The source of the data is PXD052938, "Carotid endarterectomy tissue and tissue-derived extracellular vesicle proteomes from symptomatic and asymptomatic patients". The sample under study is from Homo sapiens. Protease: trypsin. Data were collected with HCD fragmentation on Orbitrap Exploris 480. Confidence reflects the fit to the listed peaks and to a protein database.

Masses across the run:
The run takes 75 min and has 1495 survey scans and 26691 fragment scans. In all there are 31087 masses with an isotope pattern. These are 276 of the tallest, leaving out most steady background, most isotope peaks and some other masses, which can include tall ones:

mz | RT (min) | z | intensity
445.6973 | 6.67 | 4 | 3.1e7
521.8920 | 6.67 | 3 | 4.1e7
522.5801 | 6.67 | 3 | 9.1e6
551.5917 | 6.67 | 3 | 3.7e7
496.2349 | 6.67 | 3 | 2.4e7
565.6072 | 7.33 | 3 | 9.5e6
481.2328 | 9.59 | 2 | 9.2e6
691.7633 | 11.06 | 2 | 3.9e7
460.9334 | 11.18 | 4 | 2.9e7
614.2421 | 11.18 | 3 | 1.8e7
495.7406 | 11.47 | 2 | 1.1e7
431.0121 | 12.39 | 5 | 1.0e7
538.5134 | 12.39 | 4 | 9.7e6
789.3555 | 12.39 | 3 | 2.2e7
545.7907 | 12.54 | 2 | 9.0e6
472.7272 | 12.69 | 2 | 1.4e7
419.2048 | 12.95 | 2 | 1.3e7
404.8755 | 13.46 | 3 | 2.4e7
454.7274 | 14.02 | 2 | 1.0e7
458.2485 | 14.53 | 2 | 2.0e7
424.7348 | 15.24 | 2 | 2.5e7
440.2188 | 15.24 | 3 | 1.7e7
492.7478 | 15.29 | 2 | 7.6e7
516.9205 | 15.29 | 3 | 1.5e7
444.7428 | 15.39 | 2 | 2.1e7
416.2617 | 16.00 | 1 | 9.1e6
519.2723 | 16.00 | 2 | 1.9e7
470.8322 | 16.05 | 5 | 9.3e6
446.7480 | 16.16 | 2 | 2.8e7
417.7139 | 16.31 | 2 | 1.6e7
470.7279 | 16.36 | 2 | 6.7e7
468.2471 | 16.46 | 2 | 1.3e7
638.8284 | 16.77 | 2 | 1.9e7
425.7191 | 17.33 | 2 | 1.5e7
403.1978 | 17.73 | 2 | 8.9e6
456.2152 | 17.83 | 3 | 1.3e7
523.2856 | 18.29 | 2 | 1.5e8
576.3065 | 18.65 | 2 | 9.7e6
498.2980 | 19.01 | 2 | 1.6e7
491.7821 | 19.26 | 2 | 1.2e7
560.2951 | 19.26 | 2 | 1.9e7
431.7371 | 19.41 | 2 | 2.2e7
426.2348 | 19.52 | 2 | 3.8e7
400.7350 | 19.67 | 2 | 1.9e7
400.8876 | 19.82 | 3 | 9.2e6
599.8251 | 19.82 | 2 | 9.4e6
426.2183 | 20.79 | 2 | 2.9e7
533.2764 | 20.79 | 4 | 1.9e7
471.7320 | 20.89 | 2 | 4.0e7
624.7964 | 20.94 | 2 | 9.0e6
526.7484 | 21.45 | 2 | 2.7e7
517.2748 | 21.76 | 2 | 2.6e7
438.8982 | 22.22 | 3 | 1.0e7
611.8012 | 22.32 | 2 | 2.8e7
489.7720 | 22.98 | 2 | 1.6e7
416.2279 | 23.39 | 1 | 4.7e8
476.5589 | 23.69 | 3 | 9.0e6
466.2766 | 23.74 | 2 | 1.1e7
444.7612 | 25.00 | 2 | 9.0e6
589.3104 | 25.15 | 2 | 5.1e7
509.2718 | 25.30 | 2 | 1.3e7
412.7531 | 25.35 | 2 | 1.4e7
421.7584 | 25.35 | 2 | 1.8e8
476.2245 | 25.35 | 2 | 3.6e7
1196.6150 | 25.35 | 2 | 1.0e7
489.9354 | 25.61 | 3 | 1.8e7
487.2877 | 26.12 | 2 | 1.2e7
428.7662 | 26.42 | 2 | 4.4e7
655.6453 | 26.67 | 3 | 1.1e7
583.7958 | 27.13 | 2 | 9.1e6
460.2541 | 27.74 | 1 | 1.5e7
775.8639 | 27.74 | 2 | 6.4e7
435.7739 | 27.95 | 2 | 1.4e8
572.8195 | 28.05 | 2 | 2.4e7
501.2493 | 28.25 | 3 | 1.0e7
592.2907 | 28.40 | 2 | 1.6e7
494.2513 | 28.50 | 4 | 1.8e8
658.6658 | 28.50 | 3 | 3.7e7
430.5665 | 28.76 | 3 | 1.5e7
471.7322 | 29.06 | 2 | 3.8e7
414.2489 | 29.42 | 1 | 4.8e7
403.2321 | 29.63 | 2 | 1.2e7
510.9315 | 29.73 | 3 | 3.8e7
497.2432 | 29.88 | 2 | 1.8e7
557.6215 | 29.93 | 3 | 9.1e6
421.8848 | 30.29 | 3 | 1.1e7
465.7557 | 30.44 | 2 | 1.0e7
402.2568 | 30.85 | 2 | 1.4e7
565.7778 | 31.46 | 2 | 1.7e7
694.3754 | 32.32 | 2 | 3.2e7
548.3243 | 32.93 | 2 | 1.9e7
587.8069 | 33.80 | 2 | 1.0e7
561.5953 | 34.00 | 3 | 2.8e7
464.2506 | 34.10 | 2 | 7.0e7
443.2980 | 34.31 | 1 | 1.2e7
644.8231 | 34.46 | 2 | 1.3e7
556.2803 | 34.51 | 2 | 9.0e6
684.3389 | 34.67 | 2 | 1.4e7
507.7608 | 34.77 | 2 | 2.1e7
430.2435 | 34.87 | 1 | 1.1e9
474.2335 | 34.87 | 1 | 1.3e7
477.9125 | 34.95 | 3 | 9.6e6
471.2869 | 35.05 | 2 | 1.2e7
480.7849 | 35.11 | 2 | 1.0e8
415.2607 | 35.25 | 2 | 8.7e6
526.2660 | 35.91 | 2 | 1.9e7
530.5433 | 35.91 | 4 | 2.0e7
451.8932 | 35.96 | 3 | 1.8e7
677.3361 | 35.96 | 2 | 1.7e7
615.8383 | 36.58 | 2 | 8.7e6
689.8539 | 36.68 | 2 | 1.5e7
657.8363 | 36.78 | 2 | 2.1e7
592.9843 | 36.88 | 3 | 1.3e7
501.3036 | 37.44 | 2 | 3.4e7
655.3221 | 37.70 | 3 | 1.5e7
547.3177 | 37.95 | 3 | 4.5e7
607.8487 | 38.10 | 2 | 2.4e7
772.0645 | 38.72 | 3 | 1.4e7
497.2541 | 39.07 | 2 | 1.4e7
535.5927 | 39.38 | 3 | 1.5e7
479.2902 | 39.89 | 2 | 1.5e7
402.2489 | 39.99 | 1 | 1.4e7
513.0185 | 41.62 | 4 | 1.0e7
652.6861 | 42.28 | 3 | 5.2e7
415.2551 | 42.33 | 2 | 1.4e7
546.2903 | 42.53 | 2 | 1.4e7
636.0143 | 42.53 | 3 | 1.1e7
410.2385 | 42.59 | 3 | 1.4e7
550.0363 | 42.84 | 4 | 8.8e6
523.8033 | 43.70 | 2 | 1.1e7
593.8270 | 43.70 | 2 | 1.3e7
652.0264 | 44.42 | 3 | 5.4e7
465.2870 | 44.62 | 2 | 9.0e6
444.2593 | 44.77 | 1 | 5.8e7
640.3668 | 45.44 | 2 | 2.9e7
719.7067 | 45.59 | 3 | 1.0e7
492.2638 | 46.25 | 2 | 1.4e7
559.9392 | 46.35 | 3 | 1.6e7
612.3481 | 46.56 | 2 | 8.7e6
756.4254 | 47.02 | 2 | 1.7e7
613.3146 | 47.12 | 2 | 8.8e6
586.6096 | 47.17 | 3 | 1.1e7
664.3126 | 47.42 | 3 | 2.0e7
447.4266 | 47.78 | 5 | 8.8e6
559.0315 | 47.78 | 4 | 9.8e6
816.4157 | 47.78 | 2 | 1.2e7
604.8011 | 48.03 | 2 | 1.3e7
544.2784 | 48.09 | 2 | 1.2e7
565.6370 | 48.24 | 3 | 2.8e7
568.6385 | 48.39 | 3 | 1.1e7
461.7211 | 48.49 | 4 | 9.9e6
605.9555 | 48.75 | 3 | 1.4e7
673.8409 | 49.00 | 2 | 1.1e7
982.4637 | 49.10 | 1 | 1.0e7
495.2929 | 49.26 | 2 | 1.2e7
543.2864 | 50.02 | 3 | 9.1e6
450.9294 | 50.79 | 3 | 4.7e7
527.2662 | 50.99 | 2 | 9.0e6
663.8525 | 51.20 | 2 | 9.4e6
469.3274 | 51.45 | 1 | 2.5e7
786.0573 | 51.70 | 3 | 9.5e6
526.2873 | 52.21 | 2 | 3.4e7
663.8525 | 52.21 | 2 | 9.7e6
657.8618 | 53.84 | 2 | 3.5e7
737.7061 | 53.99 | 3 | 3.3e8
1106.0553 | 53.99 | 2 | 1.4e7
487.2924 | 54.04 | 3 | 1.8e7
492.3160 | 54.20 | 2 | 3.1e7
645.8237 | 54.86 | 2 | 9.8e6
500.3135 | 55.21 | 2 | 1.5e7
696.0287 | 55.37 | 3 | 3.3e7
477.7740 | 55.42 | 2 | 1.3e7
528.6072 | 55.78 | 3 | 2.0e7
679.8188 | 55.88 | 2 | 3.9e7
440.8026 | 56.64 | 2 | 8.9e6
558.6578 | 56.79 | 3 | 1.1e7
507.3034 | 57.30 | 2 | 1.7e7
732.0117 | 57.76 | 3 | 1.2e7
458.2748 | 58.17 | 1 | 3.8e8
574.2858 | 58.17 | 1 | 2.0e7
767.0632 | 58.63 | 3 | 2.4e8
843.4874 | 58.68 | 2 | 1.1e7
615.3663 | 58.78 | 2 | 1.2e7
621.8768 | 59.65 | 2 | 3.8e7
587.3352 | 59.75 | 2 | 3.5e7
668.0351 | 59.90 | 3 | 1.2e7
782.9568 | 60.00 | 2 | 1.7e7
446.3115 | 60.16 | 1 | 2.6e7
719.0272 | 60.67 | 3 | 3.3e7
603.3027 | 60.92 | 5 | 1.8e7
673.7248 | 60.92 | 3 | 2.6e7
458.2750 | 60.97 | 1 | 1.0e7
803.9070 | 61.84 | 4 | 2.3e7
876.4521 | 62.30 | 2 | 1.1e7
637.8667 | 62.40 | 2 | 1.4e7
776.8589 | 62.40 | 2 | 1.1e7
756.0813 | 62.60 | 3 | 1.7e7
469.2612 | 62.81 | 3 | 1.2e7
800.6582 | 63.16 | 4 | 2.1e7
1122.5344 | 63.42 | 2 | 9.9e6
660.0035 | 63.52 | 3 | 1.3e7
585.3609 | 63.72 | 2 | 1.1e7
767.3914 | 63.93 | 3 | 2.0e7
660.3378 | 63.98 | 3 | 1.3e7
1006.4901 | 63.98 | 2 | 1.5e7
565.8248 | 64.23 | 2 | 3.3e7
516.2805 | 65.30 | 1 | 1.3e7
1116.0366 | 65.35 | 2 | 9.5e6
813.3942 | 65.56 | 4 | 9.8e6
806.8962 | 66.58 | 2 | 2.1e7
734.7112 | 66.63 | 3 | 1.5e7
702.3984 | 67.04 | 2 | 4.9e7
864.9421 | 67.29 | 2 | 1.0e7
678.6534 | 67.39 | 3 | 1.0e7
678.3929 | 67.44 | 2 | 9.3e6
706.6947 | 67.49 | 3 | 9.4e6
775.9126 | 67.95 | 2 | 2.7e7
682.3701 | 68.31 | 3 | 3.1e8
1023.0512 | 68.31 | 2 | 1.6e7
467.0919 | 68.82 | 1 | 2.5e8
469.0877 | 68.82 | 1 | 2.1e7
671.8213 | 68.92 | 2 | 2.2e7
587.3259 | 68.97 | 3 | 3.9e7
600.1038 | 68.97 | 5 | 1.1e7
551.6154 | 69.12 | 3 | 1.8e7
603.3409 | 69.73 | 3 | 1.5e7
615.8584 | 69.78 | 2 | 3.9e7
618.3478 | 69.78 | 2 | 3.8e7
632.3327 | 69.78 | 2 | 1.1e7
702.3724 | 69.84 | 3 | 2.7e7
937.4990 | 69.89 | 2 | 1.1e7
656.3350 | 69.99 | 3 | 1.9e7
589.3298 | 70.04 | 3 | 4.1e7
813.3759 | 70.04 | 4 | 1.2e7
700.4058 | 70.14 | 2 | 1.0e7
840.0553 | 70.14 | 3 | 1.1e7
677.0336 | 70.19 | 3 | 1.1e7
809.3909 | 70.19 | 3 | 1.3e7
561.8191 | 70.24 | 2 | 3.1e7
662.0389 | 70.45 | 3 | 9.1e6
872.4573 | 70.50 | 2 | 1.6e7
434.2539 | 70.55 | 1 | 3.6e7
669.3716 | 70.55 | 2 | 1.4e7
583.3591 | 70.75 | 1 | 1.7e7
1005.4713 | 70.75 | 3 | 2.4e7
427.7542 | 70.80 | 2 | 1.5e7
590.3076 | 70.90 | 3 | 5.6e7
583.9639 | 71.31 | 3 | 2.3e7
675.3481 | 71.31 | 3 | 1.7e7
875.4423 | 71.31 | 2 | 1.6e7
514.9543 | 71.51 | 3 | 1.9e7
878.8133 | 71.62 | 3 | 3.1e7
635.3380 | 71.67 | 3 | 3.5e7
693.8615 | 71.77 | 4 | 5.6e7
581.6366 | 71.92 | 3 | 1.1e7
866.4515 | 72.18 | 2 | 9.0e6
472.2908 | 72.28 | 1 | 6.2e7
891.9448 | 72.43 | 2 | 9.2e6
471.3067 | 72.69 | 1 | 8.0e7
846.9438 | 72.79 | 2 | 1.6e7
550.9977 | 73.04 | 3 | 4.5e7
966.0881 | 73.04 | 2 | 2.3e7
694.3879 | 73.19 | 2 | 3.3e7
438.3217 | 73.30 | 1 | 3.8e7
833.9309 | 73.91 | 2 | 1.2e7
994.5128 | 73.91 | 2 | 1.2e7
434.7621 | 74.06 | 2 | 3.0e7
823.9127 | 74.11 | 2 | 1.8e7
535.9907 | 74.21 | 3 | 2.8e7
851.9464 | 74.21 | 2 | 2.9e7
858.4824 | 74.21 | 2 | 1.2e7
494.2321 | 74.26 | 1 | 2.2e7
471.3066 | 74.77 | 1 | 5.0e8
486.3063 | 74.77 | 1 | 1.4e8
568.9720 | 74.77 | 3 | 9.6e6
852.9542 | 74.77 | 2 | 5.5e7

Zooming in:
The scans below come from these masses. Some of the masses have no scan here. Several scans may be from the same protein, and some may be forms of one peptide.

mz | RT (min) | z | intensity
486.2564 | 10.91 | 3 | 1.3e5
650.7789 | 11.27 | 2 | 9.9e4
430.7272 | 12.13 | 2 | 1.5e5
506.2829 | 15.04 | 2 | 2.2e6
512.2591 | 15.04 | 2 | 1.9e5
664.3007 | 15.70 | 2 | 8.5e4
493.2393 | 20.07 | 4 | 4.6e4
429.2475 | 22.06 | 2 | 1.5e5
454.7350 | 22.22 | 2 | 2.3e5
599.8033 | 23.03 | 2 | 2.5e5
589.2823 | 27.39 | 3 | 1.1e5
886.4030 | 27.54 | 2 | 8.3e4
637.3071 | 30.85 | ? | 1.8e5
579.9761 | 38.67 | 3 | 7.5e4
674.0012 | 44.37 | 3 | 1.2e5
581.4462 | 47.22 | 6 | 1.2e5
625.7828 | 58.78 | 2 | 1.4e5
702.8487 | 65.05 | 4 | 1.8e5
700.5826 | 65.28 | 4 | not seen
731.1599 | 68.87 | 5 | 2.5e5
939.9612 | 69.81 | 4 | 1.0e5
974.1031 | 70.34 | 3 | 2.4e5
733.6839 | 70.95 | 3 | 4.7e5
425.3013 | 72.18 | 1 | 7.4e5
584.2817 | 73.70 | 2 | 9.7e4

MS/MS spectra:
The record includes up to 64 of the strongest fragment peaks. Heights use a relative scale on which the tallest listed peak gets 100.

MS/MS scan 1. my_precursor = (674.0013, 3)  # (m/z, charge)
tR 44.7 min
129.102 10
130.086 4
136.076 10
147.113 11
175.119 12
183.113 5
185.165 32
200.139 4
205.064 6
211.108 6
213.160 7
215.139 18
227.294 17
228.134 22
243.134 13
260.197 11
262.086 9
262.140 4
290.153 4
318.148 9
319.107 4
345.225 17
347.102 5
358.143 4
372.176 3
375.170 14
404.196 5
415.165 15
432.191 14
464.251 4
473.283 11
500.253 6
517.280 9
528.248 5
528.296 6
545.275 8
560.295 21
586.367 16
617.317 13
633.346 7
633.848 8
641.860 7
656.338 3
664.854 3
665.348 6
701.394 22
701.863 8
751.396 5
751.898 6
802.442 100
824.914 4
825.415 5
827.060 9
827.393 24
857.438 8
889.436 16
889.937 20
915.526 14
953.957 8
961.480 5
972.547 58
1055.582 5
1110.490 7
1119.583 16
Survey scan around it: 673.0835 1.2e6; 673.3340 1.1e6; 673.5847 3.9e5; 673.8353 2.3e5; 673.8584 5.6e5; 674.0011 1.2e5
Marked peaks:
- 147.11: y1
- 262.14: y2
- 701.86: y12²⁺
- 751.40: y13²⁺
- 824.91: y14²⁺
- 889.44: y15²⁺
- 953.96: y16²⁺
- 243.13: b2
- 372.18: b3
- 129.10: y1-H2O
- 130.09: y1-NH3
- 857.44: y15-CH4SO²⁺
- 215.14: a2
- 751.90: y13²⁺+i
- 825.42: y14²⁺+i
- 889.94: y15²⁺+i
Assignment: LEEM[+15.9949]VTRLDQEVAEVDK 0.90
Protein: Tumor susceptibility gene 101 protein (TSG101, Q99816)
Probably mixed in: LNM[+15.9949]GITDLQGLR/2 at m/z 673.86, with y1 175.12, b2 228.13, y3 345.23, b3 375.17, b4 432.19, y4 473.28, b5 545.28, y5 586.37, y6 701.39, y7 802.44, y8 915.53, y9 972.55, y10 1119.58

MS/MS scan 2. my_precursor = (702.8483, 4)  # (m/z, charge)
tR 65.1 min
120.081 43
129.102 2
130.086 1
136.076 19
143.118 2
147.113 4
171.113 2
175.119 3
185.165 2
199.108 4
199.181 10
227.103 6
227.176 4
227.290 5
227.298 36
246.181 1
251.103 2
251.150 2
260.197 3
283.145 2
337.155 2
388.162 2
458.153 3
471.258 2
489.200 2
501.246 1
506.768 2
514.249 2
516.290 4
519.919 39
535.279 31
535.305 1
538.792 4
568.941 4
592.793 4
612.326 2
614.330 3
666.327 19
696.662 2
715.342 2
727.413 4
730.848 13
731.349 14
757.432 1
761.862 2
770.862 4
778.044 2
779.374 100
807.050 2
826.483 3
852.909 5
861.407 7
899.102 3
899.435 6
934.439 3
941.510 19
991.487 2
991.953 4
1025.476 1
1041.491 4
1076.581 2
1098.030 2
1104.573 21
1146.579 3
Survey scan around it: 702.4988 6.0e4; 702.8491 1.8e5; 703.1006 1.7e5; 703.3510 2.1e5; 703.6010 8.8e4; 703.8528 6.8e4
Marked peaks:
- 175.12: y1
- 516.29: y5
- 506.77: y9²⁺
- 535.28: y10²⁺
- 592.79: y11²⁺
- 666.33: y12²⁺
- 730.85: y13²⁺
- 779.37: y14²⁺
- 519.92: y14³⁺
- 852.91: y15²⁺
- 568.94: y15³⁺
- 934.44: y16²⁺
- 991.95: y17²⁺
- 1041.49: y18²⁺
- 1098.03: y19²⁺
- 778.04: y20³⁺
- 807.05: y21³⁺
- 861.41: y22³⁺
- 899.10: y23³⁺
- 227.18: b2
- 614.33: b5
- 727.41: b6
- 826.48: b7
- 941.51: b8
- 471.26: b8²⁺
- 1104.57: b9
- 770.86: y14-NH3²⁺
- 199.18: a2
- 1076.58: a9
- 199.11: PE-CO internal
- 227.10: PE internal
- 251.10: YS internal
- 251.15: HL internal
- 388.16: YSH internal
- 489.20: PEFD internal
- 501.25: LYSH internal
- 120.08: Imm-F
- 136.08: Imm-Y
- 731.35: y13²⁺+i
- 899.44: y23³⁺+i
Assignment: ILYSHLVDYFPEFDGPQRDAQAAR 0.99
Protein: Guanine nucleotide-binding protein subunit alpha-11 (GNA11, P29992)

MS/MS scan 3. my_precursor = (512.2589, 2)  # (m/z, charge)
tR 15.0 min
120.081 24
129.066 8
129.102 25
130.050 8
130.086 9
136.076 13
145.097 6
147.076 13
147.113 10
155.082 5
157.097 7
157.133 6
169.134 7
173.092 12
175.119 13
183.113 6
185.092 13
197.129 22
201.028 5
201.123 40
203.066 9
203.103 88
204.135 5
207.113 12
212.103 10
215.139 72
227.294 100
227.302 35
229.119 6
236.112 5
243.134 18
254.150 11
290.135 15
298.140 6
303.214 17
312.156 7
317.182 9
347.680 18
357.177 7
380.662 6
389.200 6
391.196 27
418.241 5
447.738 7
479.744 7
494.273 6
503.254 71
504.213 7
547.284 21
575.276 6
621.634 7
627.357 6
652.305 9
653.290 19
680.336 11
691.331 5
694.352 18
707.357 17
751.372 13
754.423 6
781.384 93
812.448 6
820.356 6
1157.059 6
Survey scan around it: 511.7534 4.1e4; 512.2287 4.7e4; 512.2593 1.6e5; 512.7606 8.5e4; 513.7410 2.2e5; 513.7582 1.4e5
Marked peaks:
- 147.11: y1
- 303.21: y2
- 418.24: y3
- 547.28: y4
- 694.35: y5
- 347.68: y5²⁺
- 781.38: y6
- 391.20: y6²⁺
- 447.74: y7²⁺
- 243.13: b2
- 129.10: y1-H2O
- 130.09: y1-NH3
- 312.16: b3-H2O
- 215.14: a2
- 503.25: precursor-H2O²⁺
- 120.08: Imm-F
Assignment: EISFEDRK 0.99
Protein: Filamin-A (FLNA, P21333)

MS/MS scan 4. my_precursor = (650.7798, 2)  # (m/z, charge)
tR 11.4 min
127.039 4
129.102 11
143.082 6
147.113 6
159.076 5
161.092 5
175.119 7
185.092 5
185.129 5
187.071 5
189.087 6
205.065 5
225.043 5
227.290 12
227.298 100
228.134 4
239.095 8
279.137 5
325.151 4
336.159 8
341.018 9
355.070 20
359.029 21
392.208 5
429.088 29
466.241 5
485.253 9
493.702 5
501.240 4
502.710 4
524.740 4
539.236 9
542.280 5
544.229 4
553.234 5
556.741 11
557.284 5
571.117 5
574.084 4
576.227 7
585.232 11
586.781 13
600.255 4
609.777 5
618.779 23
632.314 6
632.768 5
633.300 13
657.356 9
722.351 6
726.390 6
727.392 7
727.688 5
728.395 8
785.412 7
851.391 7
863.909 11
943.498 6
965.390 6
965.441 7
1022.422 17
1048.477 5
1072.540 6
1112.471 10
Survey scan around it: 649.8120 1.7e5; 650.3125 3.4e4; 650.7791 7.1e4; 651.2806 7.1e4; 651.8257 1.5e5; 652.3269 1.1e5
Marked peaks:
- 279.14: y2
- 336.16: y3
- 722.35: y6
- 851.39: y7
- 965.44: y8
- 1112.47: y9
- 556.74: y9²⁺
- 600.26: y10²⁺
- 189.09: b2
- 1022.42: b9
- 585.23: b10²⁺
- 1048.48: y9-CH4SO
- 524.74: y9-CH4SO²⁺
- 502.71: b9-H2O²⁺
- 576.23: b10-H2O²⁺
- 161.09: a2
- 618.78: precursor-CH4SO²⁺
Assignment: TSM[+15.9949]NERETGM[+15.9949]L 0.99
Protein: Chemerin-like receptor 1 (CMKLR1, Q99788)

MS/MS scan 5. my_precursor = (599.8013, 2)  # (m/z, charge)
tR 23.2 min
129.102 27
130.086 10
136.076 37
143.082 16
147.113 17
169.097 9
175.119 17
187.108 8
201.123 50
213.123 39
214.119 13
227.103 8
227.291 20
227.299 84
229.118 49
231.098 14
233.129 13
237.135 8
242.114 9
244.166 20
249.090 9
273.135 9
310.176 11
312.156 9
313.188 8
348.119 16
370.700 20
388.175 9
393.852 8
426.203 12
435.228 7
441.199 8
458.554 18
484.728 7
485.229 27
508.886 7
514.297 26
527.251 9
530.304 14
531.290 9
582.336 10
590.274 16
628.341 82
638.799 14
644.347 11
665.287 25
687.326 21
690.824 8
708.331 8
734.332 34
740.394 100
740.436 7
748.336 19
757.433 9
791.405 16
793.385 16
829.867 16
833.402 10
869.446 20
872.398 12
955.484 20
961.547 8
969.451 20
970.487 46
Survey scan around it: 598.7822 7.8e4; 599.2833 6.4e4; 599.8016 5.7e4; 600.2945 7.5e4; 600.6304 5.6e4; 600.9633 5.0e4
Marked peaks:
- 175.12: y1
- 514.30: y4
- 740.39: y6
- 370.70: y6²⁺
- 869.45: y7
- 435.23: y7²⁺
- 970.49: y8
- 229.12: b2
- 312.16: b3-H2O
- 441.20: b4-H2O
- 201.12: a2
Assignment: VETEPEPELR 0.99
Protein: Apolipoprotein E (APOE, P02649)

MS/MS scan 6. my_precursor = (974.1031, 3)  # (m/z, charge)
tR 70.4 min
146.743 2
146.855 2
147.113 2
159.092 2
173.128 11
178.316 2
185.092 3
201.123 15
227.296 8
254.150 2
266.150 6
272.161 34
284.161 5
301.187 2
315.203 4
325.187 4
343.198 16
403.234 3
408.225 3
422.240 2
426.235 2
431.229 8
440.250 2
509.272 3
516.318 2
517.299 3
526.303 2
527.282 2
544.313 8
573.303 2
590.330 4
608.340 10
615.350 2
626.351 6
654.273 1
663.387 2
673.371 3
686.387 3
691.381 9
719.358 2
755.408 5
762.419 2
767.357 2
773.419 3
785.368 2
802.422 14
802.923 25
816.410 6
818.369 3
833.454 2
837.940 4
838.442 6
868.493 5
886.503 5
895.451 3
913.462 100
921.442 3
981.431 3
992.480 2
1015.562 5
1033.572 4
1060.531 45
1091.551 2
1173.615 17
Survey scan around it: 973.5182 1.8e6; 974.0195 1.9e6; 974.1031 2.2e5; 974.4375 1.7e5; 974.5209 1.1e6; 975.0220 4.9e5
Marked peaks:
- 147.11: y1
- 301.19: y3
- 818.37: y7
- 981.43: y8
- 921.44: b9
- 992.48: b10
- 1091.55: b11
- 284.16: y3-NH3
- 159.09: Imm-W
Assignment: DGIHNVEGVAVDWM[+15.9949]GDNLYWTDDGPK with an M+1 precursor 0.70; alternatively DGIHNVEGVAVDW[+15.9949]MGDNLYWTDDGPK with an M+1 precursor 0.10
Protein: Prolow-density lipoprotein receptor-related protein 1 (LRP1, Q07954), if the peptide is right

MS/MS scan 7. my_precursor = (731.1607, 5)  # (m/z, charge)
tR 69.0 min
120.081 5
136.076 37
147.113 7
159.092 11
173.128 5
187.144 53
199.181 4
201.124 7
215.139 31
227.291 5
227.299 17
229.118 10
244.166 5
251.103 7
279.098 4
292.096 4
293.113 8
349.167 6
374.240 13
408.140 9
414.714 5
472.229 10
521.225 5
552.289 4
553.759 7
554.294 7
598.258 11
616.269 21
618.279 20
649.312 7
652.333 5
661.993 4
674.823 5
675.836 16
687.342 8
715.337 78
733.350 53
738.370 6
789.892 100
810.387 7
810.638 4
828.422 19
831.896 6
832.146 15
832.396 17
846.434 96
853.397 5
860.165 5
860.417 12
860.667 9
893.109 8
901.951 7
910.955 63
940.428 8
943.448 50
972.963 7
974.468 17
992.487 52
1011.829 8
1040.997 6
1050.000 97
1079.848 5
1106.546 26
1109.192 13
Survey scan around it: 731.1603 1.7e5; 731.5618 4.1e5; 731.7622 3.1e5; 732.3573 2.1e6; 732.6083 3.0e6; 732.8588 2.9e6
Marked peaks:
- 147.11: y1
- 244.17: y2
- 552.29: y5
- 738.37: y6
- 853.40: y7
- 940.43: y8
- 972.96: y16²⁺
- 1011.83: y26³⁺
- 1079.85: y28³⁺
- 215.14: b2
- 187.14: a2
- 136.08: Imm-Y
- 159.09: Imm-W
Assignment: TLISGM[+15.9949]IDEPHAIVVDPLRGTMYWSDWGNHPK 0.60; alternatively TLISGMIDEPHAIVVDPLRGTM[+15.9949]YWSDWGNHPK 0.30
Protein: Prolow-density lipoprotein receptor-related protein 1 (LRP1, Q07954)

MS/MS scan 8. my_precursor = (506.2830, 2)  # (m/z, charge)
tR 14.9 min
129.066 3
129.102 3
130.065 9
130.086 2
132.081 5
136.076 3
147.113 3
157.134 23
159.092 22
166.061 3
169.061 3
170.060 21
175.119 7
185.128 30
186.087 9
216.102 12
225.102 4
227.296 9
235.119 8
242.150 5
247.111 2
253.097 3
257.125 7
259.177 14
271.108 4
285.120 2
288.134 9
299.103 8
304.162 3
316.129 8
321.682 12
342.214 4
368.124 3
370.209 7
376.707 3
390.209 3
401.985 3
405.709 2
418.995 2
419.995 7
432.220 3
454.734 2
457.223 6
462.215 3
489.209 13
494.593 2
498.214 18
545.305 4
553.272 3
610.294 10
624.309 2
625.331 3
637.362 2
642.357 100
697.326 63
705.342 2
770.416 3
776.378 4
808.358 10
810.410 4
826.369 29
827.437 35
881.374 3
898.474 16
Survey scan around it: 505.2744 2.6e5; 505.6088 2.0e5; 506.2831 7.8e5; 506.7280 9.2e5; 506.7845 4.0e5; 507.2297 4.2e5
Marked peaks:
- 175.12: y1
- 304.16: y2
- 432.22: y3
- 545.31: y4
- 642.36: y5
- 321.68: y5²⁺
- 770.42: y6
- 827.44: y7
- 898.47: y8
- 185.13: b2
- 242.15: b3
- 370.21: b4
- 625.33: y5-NH3
- 376.71: y6-H2O²⁺
- 810.41: y7-NH3
- 405.71: y7-NH3²⁺
- 157.13: a2
- 342.21: a4
- 129.07: AG internal
- 186.09: GQ internal
- 257.13: AGQ internal
Assignment: LAGQPLQER 0.99
Protein: Apolipoprotein E (APOE, P02649)

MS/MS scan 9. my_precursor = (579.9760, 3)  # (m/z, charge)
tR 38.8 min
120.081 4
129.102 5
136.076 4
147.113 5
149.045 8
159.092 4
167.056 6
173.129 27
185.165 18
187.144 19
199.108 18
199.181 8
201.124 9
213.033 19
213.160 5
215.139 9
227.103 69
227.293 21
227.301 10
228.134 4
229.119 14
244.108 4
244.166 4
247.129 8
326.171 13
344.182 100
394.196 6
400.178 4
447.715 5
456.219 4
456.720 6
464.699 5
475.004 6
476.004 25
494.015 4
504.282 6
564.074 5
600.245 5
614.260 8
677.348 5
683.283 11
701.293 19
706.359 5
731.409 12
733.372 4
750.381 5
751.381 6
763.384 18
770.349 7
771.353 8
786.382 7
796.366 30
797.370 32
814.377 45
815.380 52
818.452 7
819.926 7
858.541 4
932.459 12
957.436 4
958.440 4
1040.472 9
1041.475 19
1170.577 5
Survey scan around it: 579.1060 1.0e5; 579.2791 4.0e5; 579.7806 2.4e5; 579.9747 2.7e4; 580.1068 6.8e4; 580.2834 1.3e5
Marked peaks:
- 147.11: y1
- 677.35: y6
- 1170.58: y10
- 706.36: y12²⁺
- 763.38: y13²⁺
- 819.93: y14²⁺
- 213.16: b2
- 129.10: y1-H2O
- 185.17: a2
Assignment: VLNLQHNELSQLSDK 0.90
Protein: Toll-like receptor 3 (TLR3, O15455)
Probably mixed in: SLM[+15.9949]DHTIPEV/2 at m/z 579.28, with b2 201.12, y2 247.13, y3 344.18, b5 600.25, b6 701.29, b7 814.38, y8 957.44, b9 1040.47

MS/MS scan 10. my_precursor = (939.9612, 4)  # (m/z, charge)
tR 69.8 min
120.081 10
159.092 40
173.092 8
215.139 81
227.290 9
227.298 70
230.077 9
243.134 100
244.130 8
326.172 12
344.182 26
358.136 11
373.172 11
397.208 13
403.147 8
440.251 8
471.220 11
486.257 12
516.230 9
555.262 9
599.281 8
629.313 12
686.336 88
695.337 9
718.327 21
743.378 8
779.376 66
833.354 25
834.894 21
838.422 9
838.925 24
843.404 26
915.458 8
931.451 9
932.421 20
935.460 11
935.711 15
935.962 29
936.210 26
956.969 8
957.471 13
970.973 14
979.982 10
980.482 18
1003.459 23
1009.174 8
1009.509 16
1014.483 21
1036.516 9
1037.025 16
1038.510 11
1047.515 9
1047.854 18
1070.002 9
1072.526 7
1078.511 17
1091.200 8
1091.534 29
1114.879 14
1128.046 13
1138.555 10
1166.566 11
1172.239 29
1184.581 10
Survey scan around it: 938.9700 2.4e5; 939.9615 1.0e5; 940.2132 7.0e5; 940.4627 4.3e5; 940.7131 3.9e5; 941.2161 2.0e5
Marked peaks:
- 555.26: y4
- 718.33: y5
- 833.35: y6
- 932.42: y7
- 686.34: y12²⁺
- 779.38: y13²⁺
- 843.40: y14²⁺
- 956.97: y16²⁺
- 1014.48: y17²⁺
- 1078.51: y18²⁺
- 1128.05: y19²⁺
- 1184.58: y20²⁺
- 1009.17: y26³⁺
- 1047.52: y27³⁺
- 1091.20: y28³⁺
- 1114.88: y29³⁺
- 1138.56: y30³⁺
- 1172.24: y31³⁺
- 243.13: b2
- 344.18: b3
- 486.26: b5
- 695.34: b13²⁺
- 979.98: b18²⁺
- 1036.52: b19²⁺
- 834.89: y14-NH3²⁺
- 1070.00: y18-NH3²⁺
- 326.17: b3-H2O
- 397.21: b4-H2O
- 599.28: b6-H2O
- 970.97: b18-H2O²⁺
- 215.14: a2
- 935.46: precursor-H2O⁴⁺
- 935.71: precursor-NH3⁴⁺
- 173.09: TA internal
- 230.08: DN internal
- 244.13: TAA internal
- 358.14: QDN internal
- 373.17: ETAA internal
- 440.25: PTGLA internal
- 471.22: QDNI internal
- 159.09: Imm-W
- 935.96: precursor-NH3⁴⁺+i
- 936.21: precursor-NH3⁴⁺+2i
- 957.47: y16²⁺+i
- 980.48: b18²⁺+i
- 1009.51: y26³⁺+i
- 1037.03: b19²⁺+i
- 1047.85: y27³⁺+i
- 1091.53: y28³⁺+i
Assignment: IETAAMDGTLRETLVQDNIQWPTGLAVDYHNER 0.99
Protein: Prolow-density lipoprotein receptor-related protein 1 (LRP1, Q07954)

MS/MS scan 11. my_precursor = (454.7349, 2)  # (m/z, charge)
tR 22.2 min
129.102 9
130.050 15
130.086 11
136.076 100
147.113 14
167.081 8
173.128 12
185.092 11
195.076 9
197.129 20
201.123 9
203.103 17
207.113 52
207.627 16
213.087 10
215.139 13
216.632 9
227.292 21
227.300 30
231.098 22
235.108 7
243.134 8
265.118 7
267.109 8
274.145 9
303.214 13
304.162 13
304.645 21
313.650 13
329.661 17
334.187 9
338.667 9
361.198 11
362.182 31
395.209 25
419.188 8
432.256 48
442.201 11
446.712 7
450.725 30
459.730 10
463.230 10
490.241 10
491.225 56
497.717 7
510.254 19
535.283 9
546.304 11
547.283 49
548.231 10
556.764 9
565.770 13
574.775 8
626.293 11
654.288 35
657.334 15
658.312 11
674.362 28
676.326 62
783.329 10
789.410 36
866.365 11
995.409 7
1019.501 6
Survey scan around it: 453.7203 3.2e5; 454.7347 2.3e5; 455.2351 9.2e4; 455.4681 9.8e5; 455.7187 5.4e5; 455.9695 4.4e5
Marked peaks:
- 147.11: y1
- 432.26: y3
- 546.30: y4
- 674.36: y5
- 235.11: b2
- 129.10: y1-H2O
- 130.09: y1-NH3
- 657.33: y5-NH3
- 207.11: a2
- 136.08: Imm-Y
Assignment: AYQNWVK 0.95
Protein: Endothelin-converting enzyme 1 (ECE1, P42892)
Probably mixed in: QLHEYETELEDERK/4 at m/z 455.47, with y2 303.21, y4 547.28, y5 676.33, y6 789.41, y8 1019.50

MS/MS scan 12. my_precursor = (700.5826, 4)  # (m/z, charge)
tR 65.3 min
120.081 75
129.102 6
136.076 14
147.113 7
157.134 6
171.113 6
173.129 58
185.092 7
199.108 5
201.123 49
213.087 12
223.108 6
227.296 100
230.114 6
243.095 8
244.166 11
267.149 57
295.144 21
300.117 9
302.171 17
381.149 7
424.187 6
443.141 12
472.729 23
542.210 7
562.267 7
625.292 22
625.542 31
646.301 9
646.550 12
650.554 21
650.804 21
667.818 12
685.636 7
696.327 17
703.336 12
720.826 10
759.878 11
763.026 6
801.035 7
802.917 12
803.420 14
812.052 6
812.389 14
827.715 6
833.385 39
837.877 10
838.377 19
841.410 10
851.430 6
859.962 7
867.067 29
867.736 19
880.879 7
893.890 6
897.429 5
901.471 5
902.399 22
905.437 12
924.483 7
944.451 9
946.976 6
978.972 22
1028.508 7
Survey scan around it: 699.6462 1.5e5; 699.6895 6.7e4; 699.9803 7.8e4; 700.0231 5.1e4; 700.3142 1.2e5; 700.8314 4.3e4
Marked peaks:
- 147.11: y1
- 667.82: y11²⁺
- 703.34: y12²⁺
- 759.88: y13²⁺
- 841.41: y14²⁺
- 905.44: y15²⁺
- 978.97: y16²⁺
- 1028.51: y17²⁺
- 801.04: y20³⁺
- 833.39: y21³⁺
- 625.29: y21⁴⁺
- 867.07: y22³⁺
- 650.55: y22⁴⁺
- 201.12: b2
- 302.17: b3
- 129.10: y1-H2O
- 946.98: y16-CH4SO²⁺
- 173.13: a2
- 696.33: precursor-NH3⁴⁺
- 443.14: PDDD internal
- 542.21: PDDDV internal
- 120.08: Imm-F
- 136.08: Imm-Y
- 625.54: y21⁴⁺+i
- 650.80: y22⁴⁺+i
Assignment: SLTPDDDVFQYLAHTYASRNPNM[+15.9949]K 0.90
Protein: Carboxypeptidase M (CPM, P14384)

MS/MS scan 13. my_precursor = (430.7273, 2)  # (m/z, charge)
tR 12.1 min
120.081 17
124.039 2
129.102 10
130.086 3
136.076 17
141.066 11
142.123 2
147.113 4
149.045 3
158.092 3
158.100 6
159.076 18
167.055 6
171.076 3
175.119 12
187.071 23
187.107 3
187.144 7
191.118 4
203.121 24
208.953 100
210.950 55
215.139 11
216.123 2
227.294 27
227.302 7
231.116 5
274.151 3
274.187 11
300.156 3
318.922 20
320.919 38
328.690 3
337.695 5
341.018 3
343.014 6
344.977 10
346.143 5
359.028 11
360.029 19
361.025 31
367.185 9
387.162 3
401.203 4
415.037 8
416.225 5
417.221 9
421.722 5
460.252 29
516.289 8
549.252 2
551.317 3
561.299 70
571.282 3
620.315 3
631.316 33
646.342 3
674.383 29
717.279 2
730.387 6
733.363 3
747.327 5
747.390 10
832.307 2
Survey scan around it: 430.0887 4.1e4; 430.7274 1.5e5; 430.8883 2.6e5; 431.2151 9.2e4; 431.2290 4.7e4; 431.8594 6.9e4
Marked peaks:
- 175.12: y1
- 274.19: y2
- 460.25: y4
- 561.30: y5
- 674.38: y6
- 337.70: y6²⁺
- 187.07: b2
- 300.16: b3
- 401.20: b4
- 158.09: y1-NH3
- 328.69: y6-H2O²⁺
- 159.08: a2
- 421.72: precursor-H2O²⁺
Assignment: GEITGEVR 0.50; alternatively GELTGEVR 0.50
Protein: Filamin-A (FLNA, P21333) (or a close relative)
Probably mixed in: MVDVGGQR/2 at m/z 431.22, with b2 231.12, b3 346.14, y4 417.22, y5 516.29, y6 631.32, y7 730.39

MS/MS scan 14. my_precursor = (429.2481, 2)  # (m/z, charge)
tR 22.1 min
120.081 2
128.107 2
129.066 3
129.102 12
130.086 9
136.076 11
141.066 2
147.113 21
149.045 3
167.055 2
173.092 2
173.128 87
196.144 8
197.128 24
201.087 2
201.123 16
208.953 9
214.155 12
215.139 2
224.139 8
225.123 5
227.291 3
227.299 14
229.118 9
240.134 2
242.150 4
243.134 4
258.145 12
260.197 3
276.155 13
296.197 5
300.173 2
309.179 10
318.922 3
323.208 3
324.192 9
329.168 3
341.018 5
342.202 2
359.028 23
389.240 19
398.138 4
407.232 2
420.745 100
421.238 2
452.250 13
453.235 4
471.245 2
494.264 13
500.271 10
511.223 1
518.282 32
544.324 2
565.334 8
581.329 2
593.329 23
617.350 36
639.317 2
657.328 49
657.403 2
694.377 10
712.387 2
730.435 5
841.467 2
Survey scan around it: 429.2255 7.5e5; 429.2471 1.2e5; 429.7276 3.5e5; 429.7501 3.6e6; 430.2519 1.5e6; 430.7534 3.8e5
Marked peaks:
- 147.11: y1
- 260.20: y2
- 544.32: y4
- 657.40: y5
- 201.09: b2
- 129.10: y1-H2O
- 130.09: y1-NH3
- 173.09: a2
- 120.08: Imm-F
Assignment: AEIHFLK 0.90
Protein: Integrin alpha-7 (ITGA7, Q13683)
Probably mixed in: QLVEIEK/2 at m/z 429.75, with b2 242.15, y2 276.16, y3 389.24, y4 518.28, y5 617.35, b6 712.39, y6 730.44

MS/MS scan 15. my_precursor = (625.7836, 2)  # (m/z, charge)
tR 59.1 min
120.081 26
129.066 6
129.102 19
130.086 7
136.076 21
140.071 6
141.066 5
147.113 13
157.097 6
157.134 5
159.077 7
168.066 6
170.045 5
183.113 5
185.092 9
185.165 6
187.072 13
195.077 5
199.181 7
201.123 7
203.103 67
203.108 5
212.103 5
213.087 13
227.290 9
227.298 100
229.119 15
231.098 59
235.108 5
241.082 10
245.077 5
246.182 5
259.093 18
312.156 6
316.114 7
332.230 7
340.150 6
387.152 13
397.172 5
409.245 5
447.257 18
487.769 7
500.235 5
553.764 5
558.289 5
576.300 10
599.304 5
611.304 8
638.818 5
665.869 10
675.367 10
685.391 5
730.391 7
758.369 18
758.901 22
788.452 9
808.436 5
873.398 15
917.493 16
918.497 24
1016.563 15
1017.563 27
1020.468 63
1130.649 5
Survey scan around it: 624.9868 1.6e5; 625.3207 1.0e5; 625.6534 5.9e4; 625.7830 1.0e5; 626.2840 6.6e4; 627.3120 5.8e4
Marked peaks:
- 147.11: y1
- 246.18: y2
- 409.25: y3
- 611.30: y5
- 758.37: y6
- 873.40: y7
- 1020.47: y8
- 231.10: b2
- 129.10: y1-H2O
- 130.09: y1-NH3
- 213.09: b2-H2O
- 203.10: a2
- 120.08: Imm-F
- 136.08: Imm-Y
Assignment: TEFDFSDYVK 0.99
Protein: Integrin alpha-L (ITGAL, P20701)

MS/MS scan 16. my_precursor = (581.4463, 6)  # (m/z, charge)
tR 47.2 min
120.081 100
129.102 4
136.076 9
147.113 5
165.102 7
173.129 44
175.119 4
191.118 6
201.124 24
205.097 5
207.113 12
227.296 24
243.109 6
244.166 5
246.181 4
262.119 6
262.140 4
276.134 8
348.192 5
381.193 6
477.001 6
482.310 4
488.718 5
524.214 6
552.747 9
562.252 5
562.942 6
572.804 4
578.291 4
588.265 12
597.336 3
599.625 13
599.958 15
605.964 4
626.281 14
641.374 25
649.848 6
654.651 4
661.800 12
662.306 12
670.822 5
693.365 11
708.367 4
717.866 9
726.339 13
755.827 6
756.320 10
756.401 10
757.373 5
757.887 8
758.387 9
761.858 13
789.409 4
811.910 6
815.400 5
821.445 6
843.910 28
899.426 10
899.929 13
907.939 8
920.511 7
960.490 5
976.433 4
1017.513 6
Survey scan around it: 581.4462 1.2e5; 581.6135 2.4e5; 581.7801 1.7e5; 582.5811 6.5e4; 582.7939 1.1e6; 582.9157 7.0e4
Marked peaks:
- 147.11: y1
- 246.18: y2
- 482.31: y4
- 597.34: y5
- 649.85: y11²⁺
- 693.37: y12²⁺
- 757.89: y13²⁺
- 843.91: y15²⁺
- 562.94: y15³⁺
- 907.94: y16²⁺
- 654.65: y17³⁺
- 201.12: b2
- 348.19: b3
- 662.31: b12²⁺
- 726.34: b13²⁺
- 761.86: b14²⁺
- 899.43: b16²⁺
- 129.10: y1-H2O
- 811.91: y15-CH4SO²⁺
- 976.43: b18-H2O²⁺
- 173.13: a2
- 276.13: FQ internal
- 120.08: Imm-F
- 136.08: Imm-Y
- 758.39: y13²⁺+i
- 899.93: b16²⁺+i
Assignment: SLFPGHPHSAYEQAFQGDESVRIDAM[+15.9949]DVHVK 0.99
Protein: Prolow-density lipoprotein receptor-related protein 1 (LRP1, Q07954)

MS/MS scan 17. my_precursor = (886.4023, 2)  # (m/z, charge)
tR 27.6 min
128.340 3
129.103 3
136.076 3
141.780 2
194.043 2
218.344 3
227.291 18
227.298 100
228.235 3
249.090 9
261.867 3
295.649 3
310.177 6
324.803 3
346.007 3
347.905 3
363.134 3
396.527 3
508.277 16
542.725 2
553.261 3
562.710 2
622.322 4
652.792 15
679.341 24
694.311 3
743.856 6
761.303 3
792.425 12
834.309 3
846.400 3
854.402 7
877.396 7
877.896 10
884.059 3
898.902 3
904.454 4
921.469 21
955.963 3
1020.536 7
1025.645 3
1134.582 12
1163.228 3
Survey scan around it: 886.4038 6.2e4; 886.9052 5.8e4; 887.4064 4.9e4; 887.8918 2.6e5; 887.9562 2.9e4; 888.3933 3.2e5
Marked peaks:
- 310.18: y2
- 508.28: y4
- 622.32: y5
- 679.34: y6
- 792.43: y7
- 921.47: y8
- 1020.54: y9
- 1134.58: y10
- 249.09: b2
- 363.13: b3
- 129.10: y1-H2O
- 834.31: b8-NH3
- 854.40: precursor-CH4SO²⁺
- 877.40: precursor-H2O²⁺
- 877.90: precursor-NH3²⁺
- 136.08: Imm-Y
Assignment: M[+15.9949]TNGAM[+15.9949]NVEIGNPTYK 0.99
Protein: Prolow-density lipoprotein receptor-related protein 1 (LRP1, Q07954)

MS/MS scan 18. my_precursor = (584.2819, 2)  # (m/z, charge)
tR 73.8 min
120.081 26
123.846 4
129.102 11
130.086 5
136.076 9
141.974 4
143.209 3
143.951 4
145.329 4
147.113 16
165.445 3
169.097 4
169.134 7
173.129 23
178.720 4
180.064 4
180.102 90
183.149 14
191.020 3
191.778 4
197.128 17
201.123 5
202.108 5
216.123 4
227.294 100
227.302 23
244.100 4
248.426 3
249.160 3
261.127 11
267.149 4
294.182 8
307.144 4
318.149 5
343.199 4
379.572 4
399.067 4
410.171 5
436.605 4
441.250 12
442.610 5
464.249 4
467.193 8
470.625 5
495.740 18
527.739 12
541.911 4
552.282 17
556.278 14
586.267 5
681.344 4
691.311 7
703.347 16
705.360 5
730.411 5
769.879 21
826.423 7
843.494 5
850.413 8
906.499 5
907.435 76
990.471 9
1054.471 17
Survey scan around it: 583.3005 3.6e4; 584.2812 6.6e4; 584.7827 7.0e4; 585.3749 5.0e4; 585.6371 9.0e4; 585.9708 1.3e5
Marked peaks:
- 147.11: y1
- 294.18: y2
- 441.25: y3
- 556.28: y4
- 703.35: y5
- 850.41: y6
- 907.44: y7
- 1054.47: y8
- 527.74: y8²⁺
- 261.13: b2
- 318.15: b3
- 129.10: y1-H2O
- 130.09: y1-NH3
- 990.47: y8-CH4SO
- 495.74: y8-CH4SO²⁺
- 197.13: b2-CH4SO
- 552.28: precursor-CH4SO²⁺
- 410.17: FFD internal
- 467.19: GFFD internal
- 120.08: Imm-F
Assignment: LM[+15.9949]GFFDFFK 0.99
Protein: Protein O-glucosyltransferase 3 (POGLUT3, Q7Z4H8)

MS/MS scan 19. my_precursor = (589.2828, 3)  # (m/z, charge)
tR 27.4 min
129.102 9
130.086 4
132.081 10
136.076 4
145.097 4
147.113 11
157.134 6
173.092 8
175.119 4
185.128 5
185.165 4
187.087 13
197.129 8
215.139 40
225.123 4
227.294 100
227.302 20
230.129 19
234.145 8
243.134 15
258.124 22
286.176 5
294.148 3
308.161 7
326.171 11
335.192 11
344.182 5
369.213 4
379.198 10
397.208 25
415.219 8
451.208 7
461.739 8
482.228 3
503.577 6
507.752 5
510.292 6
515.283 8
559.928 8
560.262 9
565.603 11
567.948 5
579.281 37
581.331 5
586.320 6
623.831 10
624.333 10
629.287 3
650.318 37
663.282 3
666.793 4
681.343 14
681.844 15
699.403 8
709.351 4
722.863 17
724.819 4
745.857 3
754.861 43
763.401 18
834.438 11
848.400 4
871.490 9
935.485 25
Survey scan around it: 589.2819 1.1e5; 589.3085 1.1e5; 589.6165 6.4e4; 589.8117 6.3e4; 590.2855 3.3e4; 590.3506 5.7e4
Marked peaks:
- 147.11: y1
- 234.15: y2
- 335.19: y3
- 581.33: y5
- 623.83: y11²⁺
- 681.34: y12²⁺
- 754.86: y13²⁺
- 503.58: y13³⁺
- 565.60: y14³⁺
- 258.12: b2
- 666.79: b11²⁺
- 129.10: y1-H2O
- 130.09: y1-NH3
- 586.32: y10-H2O²⁺
- 722.86: y13-CH4SO²⁺
- 745.86: y13-H2O²⁺
- 230.13: a2
- 567.95: precursor-CH4SO³⁺
- 624.33: y11²⁺+i
- 681.84: y12²⁺+i
Assignment: AWM[+15.9949]DGSHRDIFVTSK 0.99
Protein: Prolow-density lipoprotein receptor-related protein 1 (LRP1, Q07954)
Probably mixed in: EITALAPSTM[+15.9949]K/2 at m/z 589.31, with b2 243.13, y2 294.15, b3 344.18, b4 415.22, y4 482.23, y5 579.28, y6 650.32, y7 763.40, y8 834.44, y9 935.49

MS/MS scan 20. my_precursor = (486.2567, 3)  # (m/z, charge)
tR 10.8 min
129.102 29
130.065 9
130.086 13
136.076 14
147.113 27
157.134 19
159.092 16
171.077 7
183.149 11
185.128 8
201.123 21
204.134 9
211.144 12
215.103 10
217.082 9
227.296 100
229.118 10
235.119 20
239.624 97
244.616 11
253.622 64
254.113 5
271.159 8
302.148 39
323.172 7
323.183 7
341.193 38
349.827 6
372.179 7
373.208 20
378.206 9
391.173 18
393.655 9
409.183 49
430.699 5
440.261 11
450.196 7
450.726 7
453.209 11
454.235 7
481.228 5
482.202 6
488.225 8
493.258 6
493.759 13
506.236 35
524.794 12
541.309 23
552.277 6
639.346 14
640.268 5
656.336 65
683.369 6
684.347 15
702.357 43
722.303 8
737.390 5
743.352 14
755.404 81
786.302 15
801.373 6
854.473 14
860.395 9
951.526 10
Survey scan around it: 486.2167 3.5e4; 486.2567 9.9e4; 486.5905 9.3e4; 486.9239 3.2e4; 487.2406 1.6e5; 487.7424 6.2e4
Marked peaks:
- 147.11: y1
- 204.13: y2
- 341.19: y3
- 440.26: y4
- 541.31: y5
- 271.16: y5²⁺
- 656.34: y6
- 755.40: y7
- 378.21: y7²⁺
- 854.47: y8
- 951.53: y9
- 524.79: y10²⁺
- 235.12: b2
- 409.18: b4
- 506.24: b5
- 253.62: b5²⁺
- 302.15: b6²⁺
- 702.36: b7
- 129.10: y1-H2O
- 130.09: y1-NH3
- 323.18: y3-H2O
- 737.39: y7-H2O
- 391.17: b4-H2O
- 488.23: b5-H2O
- 244.62: b5-H2O²⁺
- 684.35: b7-H2O
- 201.12: TV internal
- 215.10: VD internal
- 217.08: DT internal
- 453.21: DTVH internal
Assignment: HPSSPPVVDTVHGK 0.99
Protein: Liver carboxylesterase 1 (CES1, P23141)

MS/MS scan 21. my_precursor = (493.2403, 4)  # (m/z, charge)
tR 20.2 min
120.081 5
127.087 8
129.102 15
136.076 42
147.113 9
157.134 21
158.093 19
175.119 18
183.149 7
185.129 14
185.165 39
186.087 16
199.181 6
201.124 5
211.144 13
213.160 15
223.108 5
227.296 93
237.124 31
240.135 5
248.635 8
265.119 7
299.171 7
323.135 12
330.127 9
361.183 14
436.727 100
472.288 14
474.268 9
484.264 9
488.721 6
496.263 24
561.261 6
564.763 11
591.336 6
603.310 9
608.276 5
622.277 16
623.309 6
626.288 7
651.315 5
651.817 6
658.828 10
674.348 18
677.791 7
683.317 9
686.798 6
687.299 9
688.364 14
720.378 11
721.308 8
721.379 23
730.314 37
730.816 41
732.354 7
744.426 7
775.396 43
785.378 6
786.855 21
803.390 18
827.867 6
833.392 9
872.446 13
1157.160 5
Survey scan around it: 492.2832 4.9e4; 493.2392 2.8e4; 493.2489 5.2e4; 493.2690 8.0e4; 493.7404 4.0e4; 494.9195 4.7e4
Marked peaks:
- 175.12: y1
- 496.26: y4
- 248.64: y4²⁺
- 833.39: y7
- 564.76: y10²⁺
- 622.28: y11²⁺
- 686.80: y12²⁺
- 730.31: y13²⁺
- 786.86: y14²⁺
- 213.16: b2
- 158.09: y1-NH3
- 677.79: y12-H2O²⁺
- 721.31: y13-H2O²⁺
- 185.17: a2
- 299.17: NAL internal
- 136.08: Imm-Y
- 687.30: y12²⁺+i
- 730.82: y13²⁺+i
Assignment: LVNALSEDTGHSSYPSHR 0.99
Protein: Chemerin-like receptor 1 (CMKLR1, Q99788)
Probably mixed in: LPSSEPLSR/2 at m/z 493.27, with b2 211.14, y4 472.29, y6 688.36, y7 775.40, y8 872.45

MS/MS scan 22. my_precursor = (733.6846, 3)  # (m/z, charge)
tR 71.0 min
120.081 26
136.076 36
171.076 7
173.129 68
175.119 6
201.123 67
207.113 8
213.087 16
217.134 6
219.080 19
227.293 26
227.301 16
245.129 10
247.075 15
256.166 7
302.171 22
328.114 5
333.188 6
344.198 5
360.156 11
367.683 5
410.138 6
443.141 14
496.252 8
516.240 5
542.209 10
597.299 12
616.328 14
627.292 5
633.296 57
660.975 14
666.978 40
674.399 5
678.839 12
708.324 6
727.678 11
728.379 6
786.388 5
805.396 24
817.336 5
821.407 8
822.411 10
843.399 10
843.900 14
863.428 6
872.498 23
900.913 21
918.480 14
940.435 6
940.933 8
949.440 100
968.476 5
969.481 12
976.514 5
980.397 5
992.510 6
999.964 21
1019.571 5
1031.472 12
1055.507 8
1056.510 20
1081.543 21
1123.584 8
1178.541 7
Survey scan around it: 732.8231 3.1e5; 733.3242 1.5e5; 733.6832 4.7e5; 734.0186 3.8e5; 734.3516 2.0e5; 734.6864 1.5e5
Against scan 12, this peptide measures about 600.27 Da lighter. Recurring here: scan 12's b2 and b3. Shifted by that mass, divided by the ion's charge: scan 12's y11²⁺ to 367.68 (y6²⁺ here), y16²⁺ to 678.84 (y11²⁺ here), y17²⁺ to 728.38 (y12²⁺ here), y21³⁺ to 633.30 (y16³⁺ here), y22³⁺ to 666.98 (y17³⁺ here).
Marked peaks:
- 175.12: y1
- 333.19: y3
- 496.25: y4
- 597.30: y5
- 367.68: y6²⁺
- 805.40: y7
- 918.48: y8
- 1081.54: y9
- 678.84: y11²⁺
- 728.38: y12²⁺
- 843.40: y14²⁺
- 900.91: y15²⁺
- 949.44: y16²⁺
- 633.30: y16³⁺
- 999.96: y17²⁺
- 666.98: y17³⁺
- 1056.51: y18²⁺
- 201.12: b2
- 302.17: b3
- 940.44: y16-H2O²⁺
- 940.93: y16-NH3²⁺
- 173.13: a2
- 727.68: precursor-H2O³⁺
- 213.09: PD internal
- 328.11: PDD internal
- 443.14: PDDD internal
- 542.21: PDDDV internal
- 120.08: Imm-F
- 136.08: Imm-Y
- 843.90: y14²⁺+i
Assignment: SLTPDDDVFQYLAHTYASR 0.99
Protein: Carboxypeptidase M (CPM, P14384)
Probably mixed in: DMYSFLEDM[+15.9949]GLK/2 at m/z 732.82, with b2 247.08, b3 410.14, y6 708.32, y7 821.41, y8 968.48, y9 1055.51

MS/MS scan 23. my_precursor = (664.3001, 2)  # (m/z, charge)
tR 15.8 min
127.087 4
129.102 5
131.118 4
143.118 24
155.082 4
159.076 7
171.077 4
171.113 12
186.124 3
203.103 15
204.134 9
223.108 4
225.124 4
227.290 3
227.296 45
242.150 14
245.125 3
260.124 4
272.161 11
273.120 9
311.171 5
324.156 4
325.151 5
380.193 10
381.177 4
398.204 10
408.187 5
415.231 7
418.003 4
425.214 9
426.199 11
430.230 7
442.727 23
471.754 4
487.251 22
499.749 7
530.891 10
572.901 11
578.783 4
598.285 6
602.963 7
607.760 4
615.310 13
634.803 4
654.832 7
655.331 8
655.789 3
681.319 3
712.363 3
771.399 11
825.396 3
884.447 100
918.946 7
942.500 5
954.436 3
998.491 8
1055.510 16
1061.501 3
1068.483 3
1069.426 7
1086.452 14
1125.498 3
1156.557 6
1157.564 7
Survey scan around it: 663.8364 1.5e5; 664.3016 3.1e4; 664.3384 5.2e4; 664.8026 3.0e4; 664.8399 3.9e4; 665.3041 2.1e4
Marked peaks:
- 203.10: y2
- 260.12: y3
- 1086.45: y10
- 607.76: y11²⁺
- 242.15: b2
- 825.40: b7
- 954.44: b8
- 1068.48: b9
- 1125.50: b10
- 598.29: y6-H2O
- 1069.43: y10-NH3
- 225.12: b2-NH3
- 1061.50: b10-CH4SO
- 655.79: precursor-NH3²⁺
Assignment: IQGM[+15.9949]EHLENGPS 0.75
Protein: Tensin-1 (TNS1, Q9HBL0), if the peptide is right

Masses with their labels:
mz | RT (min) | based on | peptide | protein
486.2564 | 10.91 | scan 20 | HPSSPPVVDTVHGK | CES1
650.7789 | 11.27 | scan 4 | TSM[+15.9949]NERETGM[+15.9949]L | CMKLR1
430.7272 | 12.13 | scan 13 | GEITGEVR (I or L uncertain) | FLNA (or a close relative)
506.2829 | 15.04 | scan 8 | LAGQPLQER | APOE
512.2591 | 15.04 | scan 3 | EISFEDRK | FLNA
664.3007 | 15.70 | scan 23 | IQGM[+15.9949]EHLENGPS (uncertain) | TNS1, if the peptide is right
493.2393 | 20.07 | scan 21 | LVNALSEDTGHSSYPSHR | CMKLR1
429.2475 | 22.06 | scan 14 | AEIHFLK | ITGA7
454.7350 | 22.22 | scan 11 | AYQNWVK | ECE1
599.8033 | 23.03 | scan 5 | VETEPEPELR | APOE
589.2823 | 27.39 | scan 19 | AWM[+15.9949]DGSHRDIFVTSK | LRP1
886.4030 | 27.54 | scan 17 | M[+15.9949]TNGAM[+15.9949]NVEIGNPTYK | LRP1
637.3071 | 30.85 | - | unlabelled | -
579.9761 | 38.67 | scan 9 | VLNLQHNELSQLSDK | TLR3
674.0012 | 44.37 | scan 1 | LEEM[+15.9949]VTRLDQEVAEVDK | TSG101
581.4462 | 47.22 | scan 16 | SLFPGHPHSAYEQAFQGDESVRIDAM[+15.9949]DVHVK | LRP1
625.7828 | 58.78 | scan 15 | TEFDFSDYVK | ITGAL
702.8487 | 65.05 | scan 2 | ILYSHLVDYFPEFDGPQRDAQAAR | GNA11
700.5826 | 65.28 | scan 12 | SLTPDDDVFQYLAHTYASRNPNM[+15.9949]K | CPM
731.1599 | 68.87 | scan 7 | TLISGM[+15.9949]IDEPHAIVVDPLRGTMYWSDWGNHPK (site uncertain) | LRP1
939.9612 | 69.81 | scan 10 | IETAAMDGTLRETLVQDNIQWPTGLAVDYHNER | LRP1
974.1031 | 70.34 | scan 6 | DGIHNVEGVAVDWM[+15.9949]GDNLYWTDDGPK with an M+1 precursor (uncertain) | LRP1, if the peptide is right
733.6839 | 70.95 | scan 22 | SLTPDDDVFQYLAHTYASR | CPM
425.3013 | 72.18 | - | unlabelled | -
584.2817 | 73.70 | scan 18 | LM[+15.9949]GFFDFFK | POGLUT3

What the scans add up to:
- Scans 3 and 13: 2 peptides of Filamin-A (FLNA, P21333). These scans cover residues 1802-1809 and 2282-2289 of its 2647 residues. 1 of the peptides could also come from a close relative.
- Scans 4 and 21: 2 peptides of Chemerin-like receptor 1 (CMKLR1, Q99788). These scans cover residues 334-351 and 363-373 of its 373 residues.
- Scans 5 and 8: 2 peptides of Apolipoprotein E (APOE, P02649). These scans cover residues 24-33 and 216-224 of its 317 residues.
- Scans 7, 10, 16, 17 and 19: 5 peptides of Prolow-density lipoprotein receptor-related protein 1 (LRP1, Q07954). These scans cover residues 682-696, 3880-3910, 3994-4058 and 4459-4474 of its 4544 residues. Scan 6 may belong here too.
- Scans 12 and 22: 2 peptides of Carboxypeptidase M (CPM, P14384). These scans cover residues 214-237 of its 443 residues.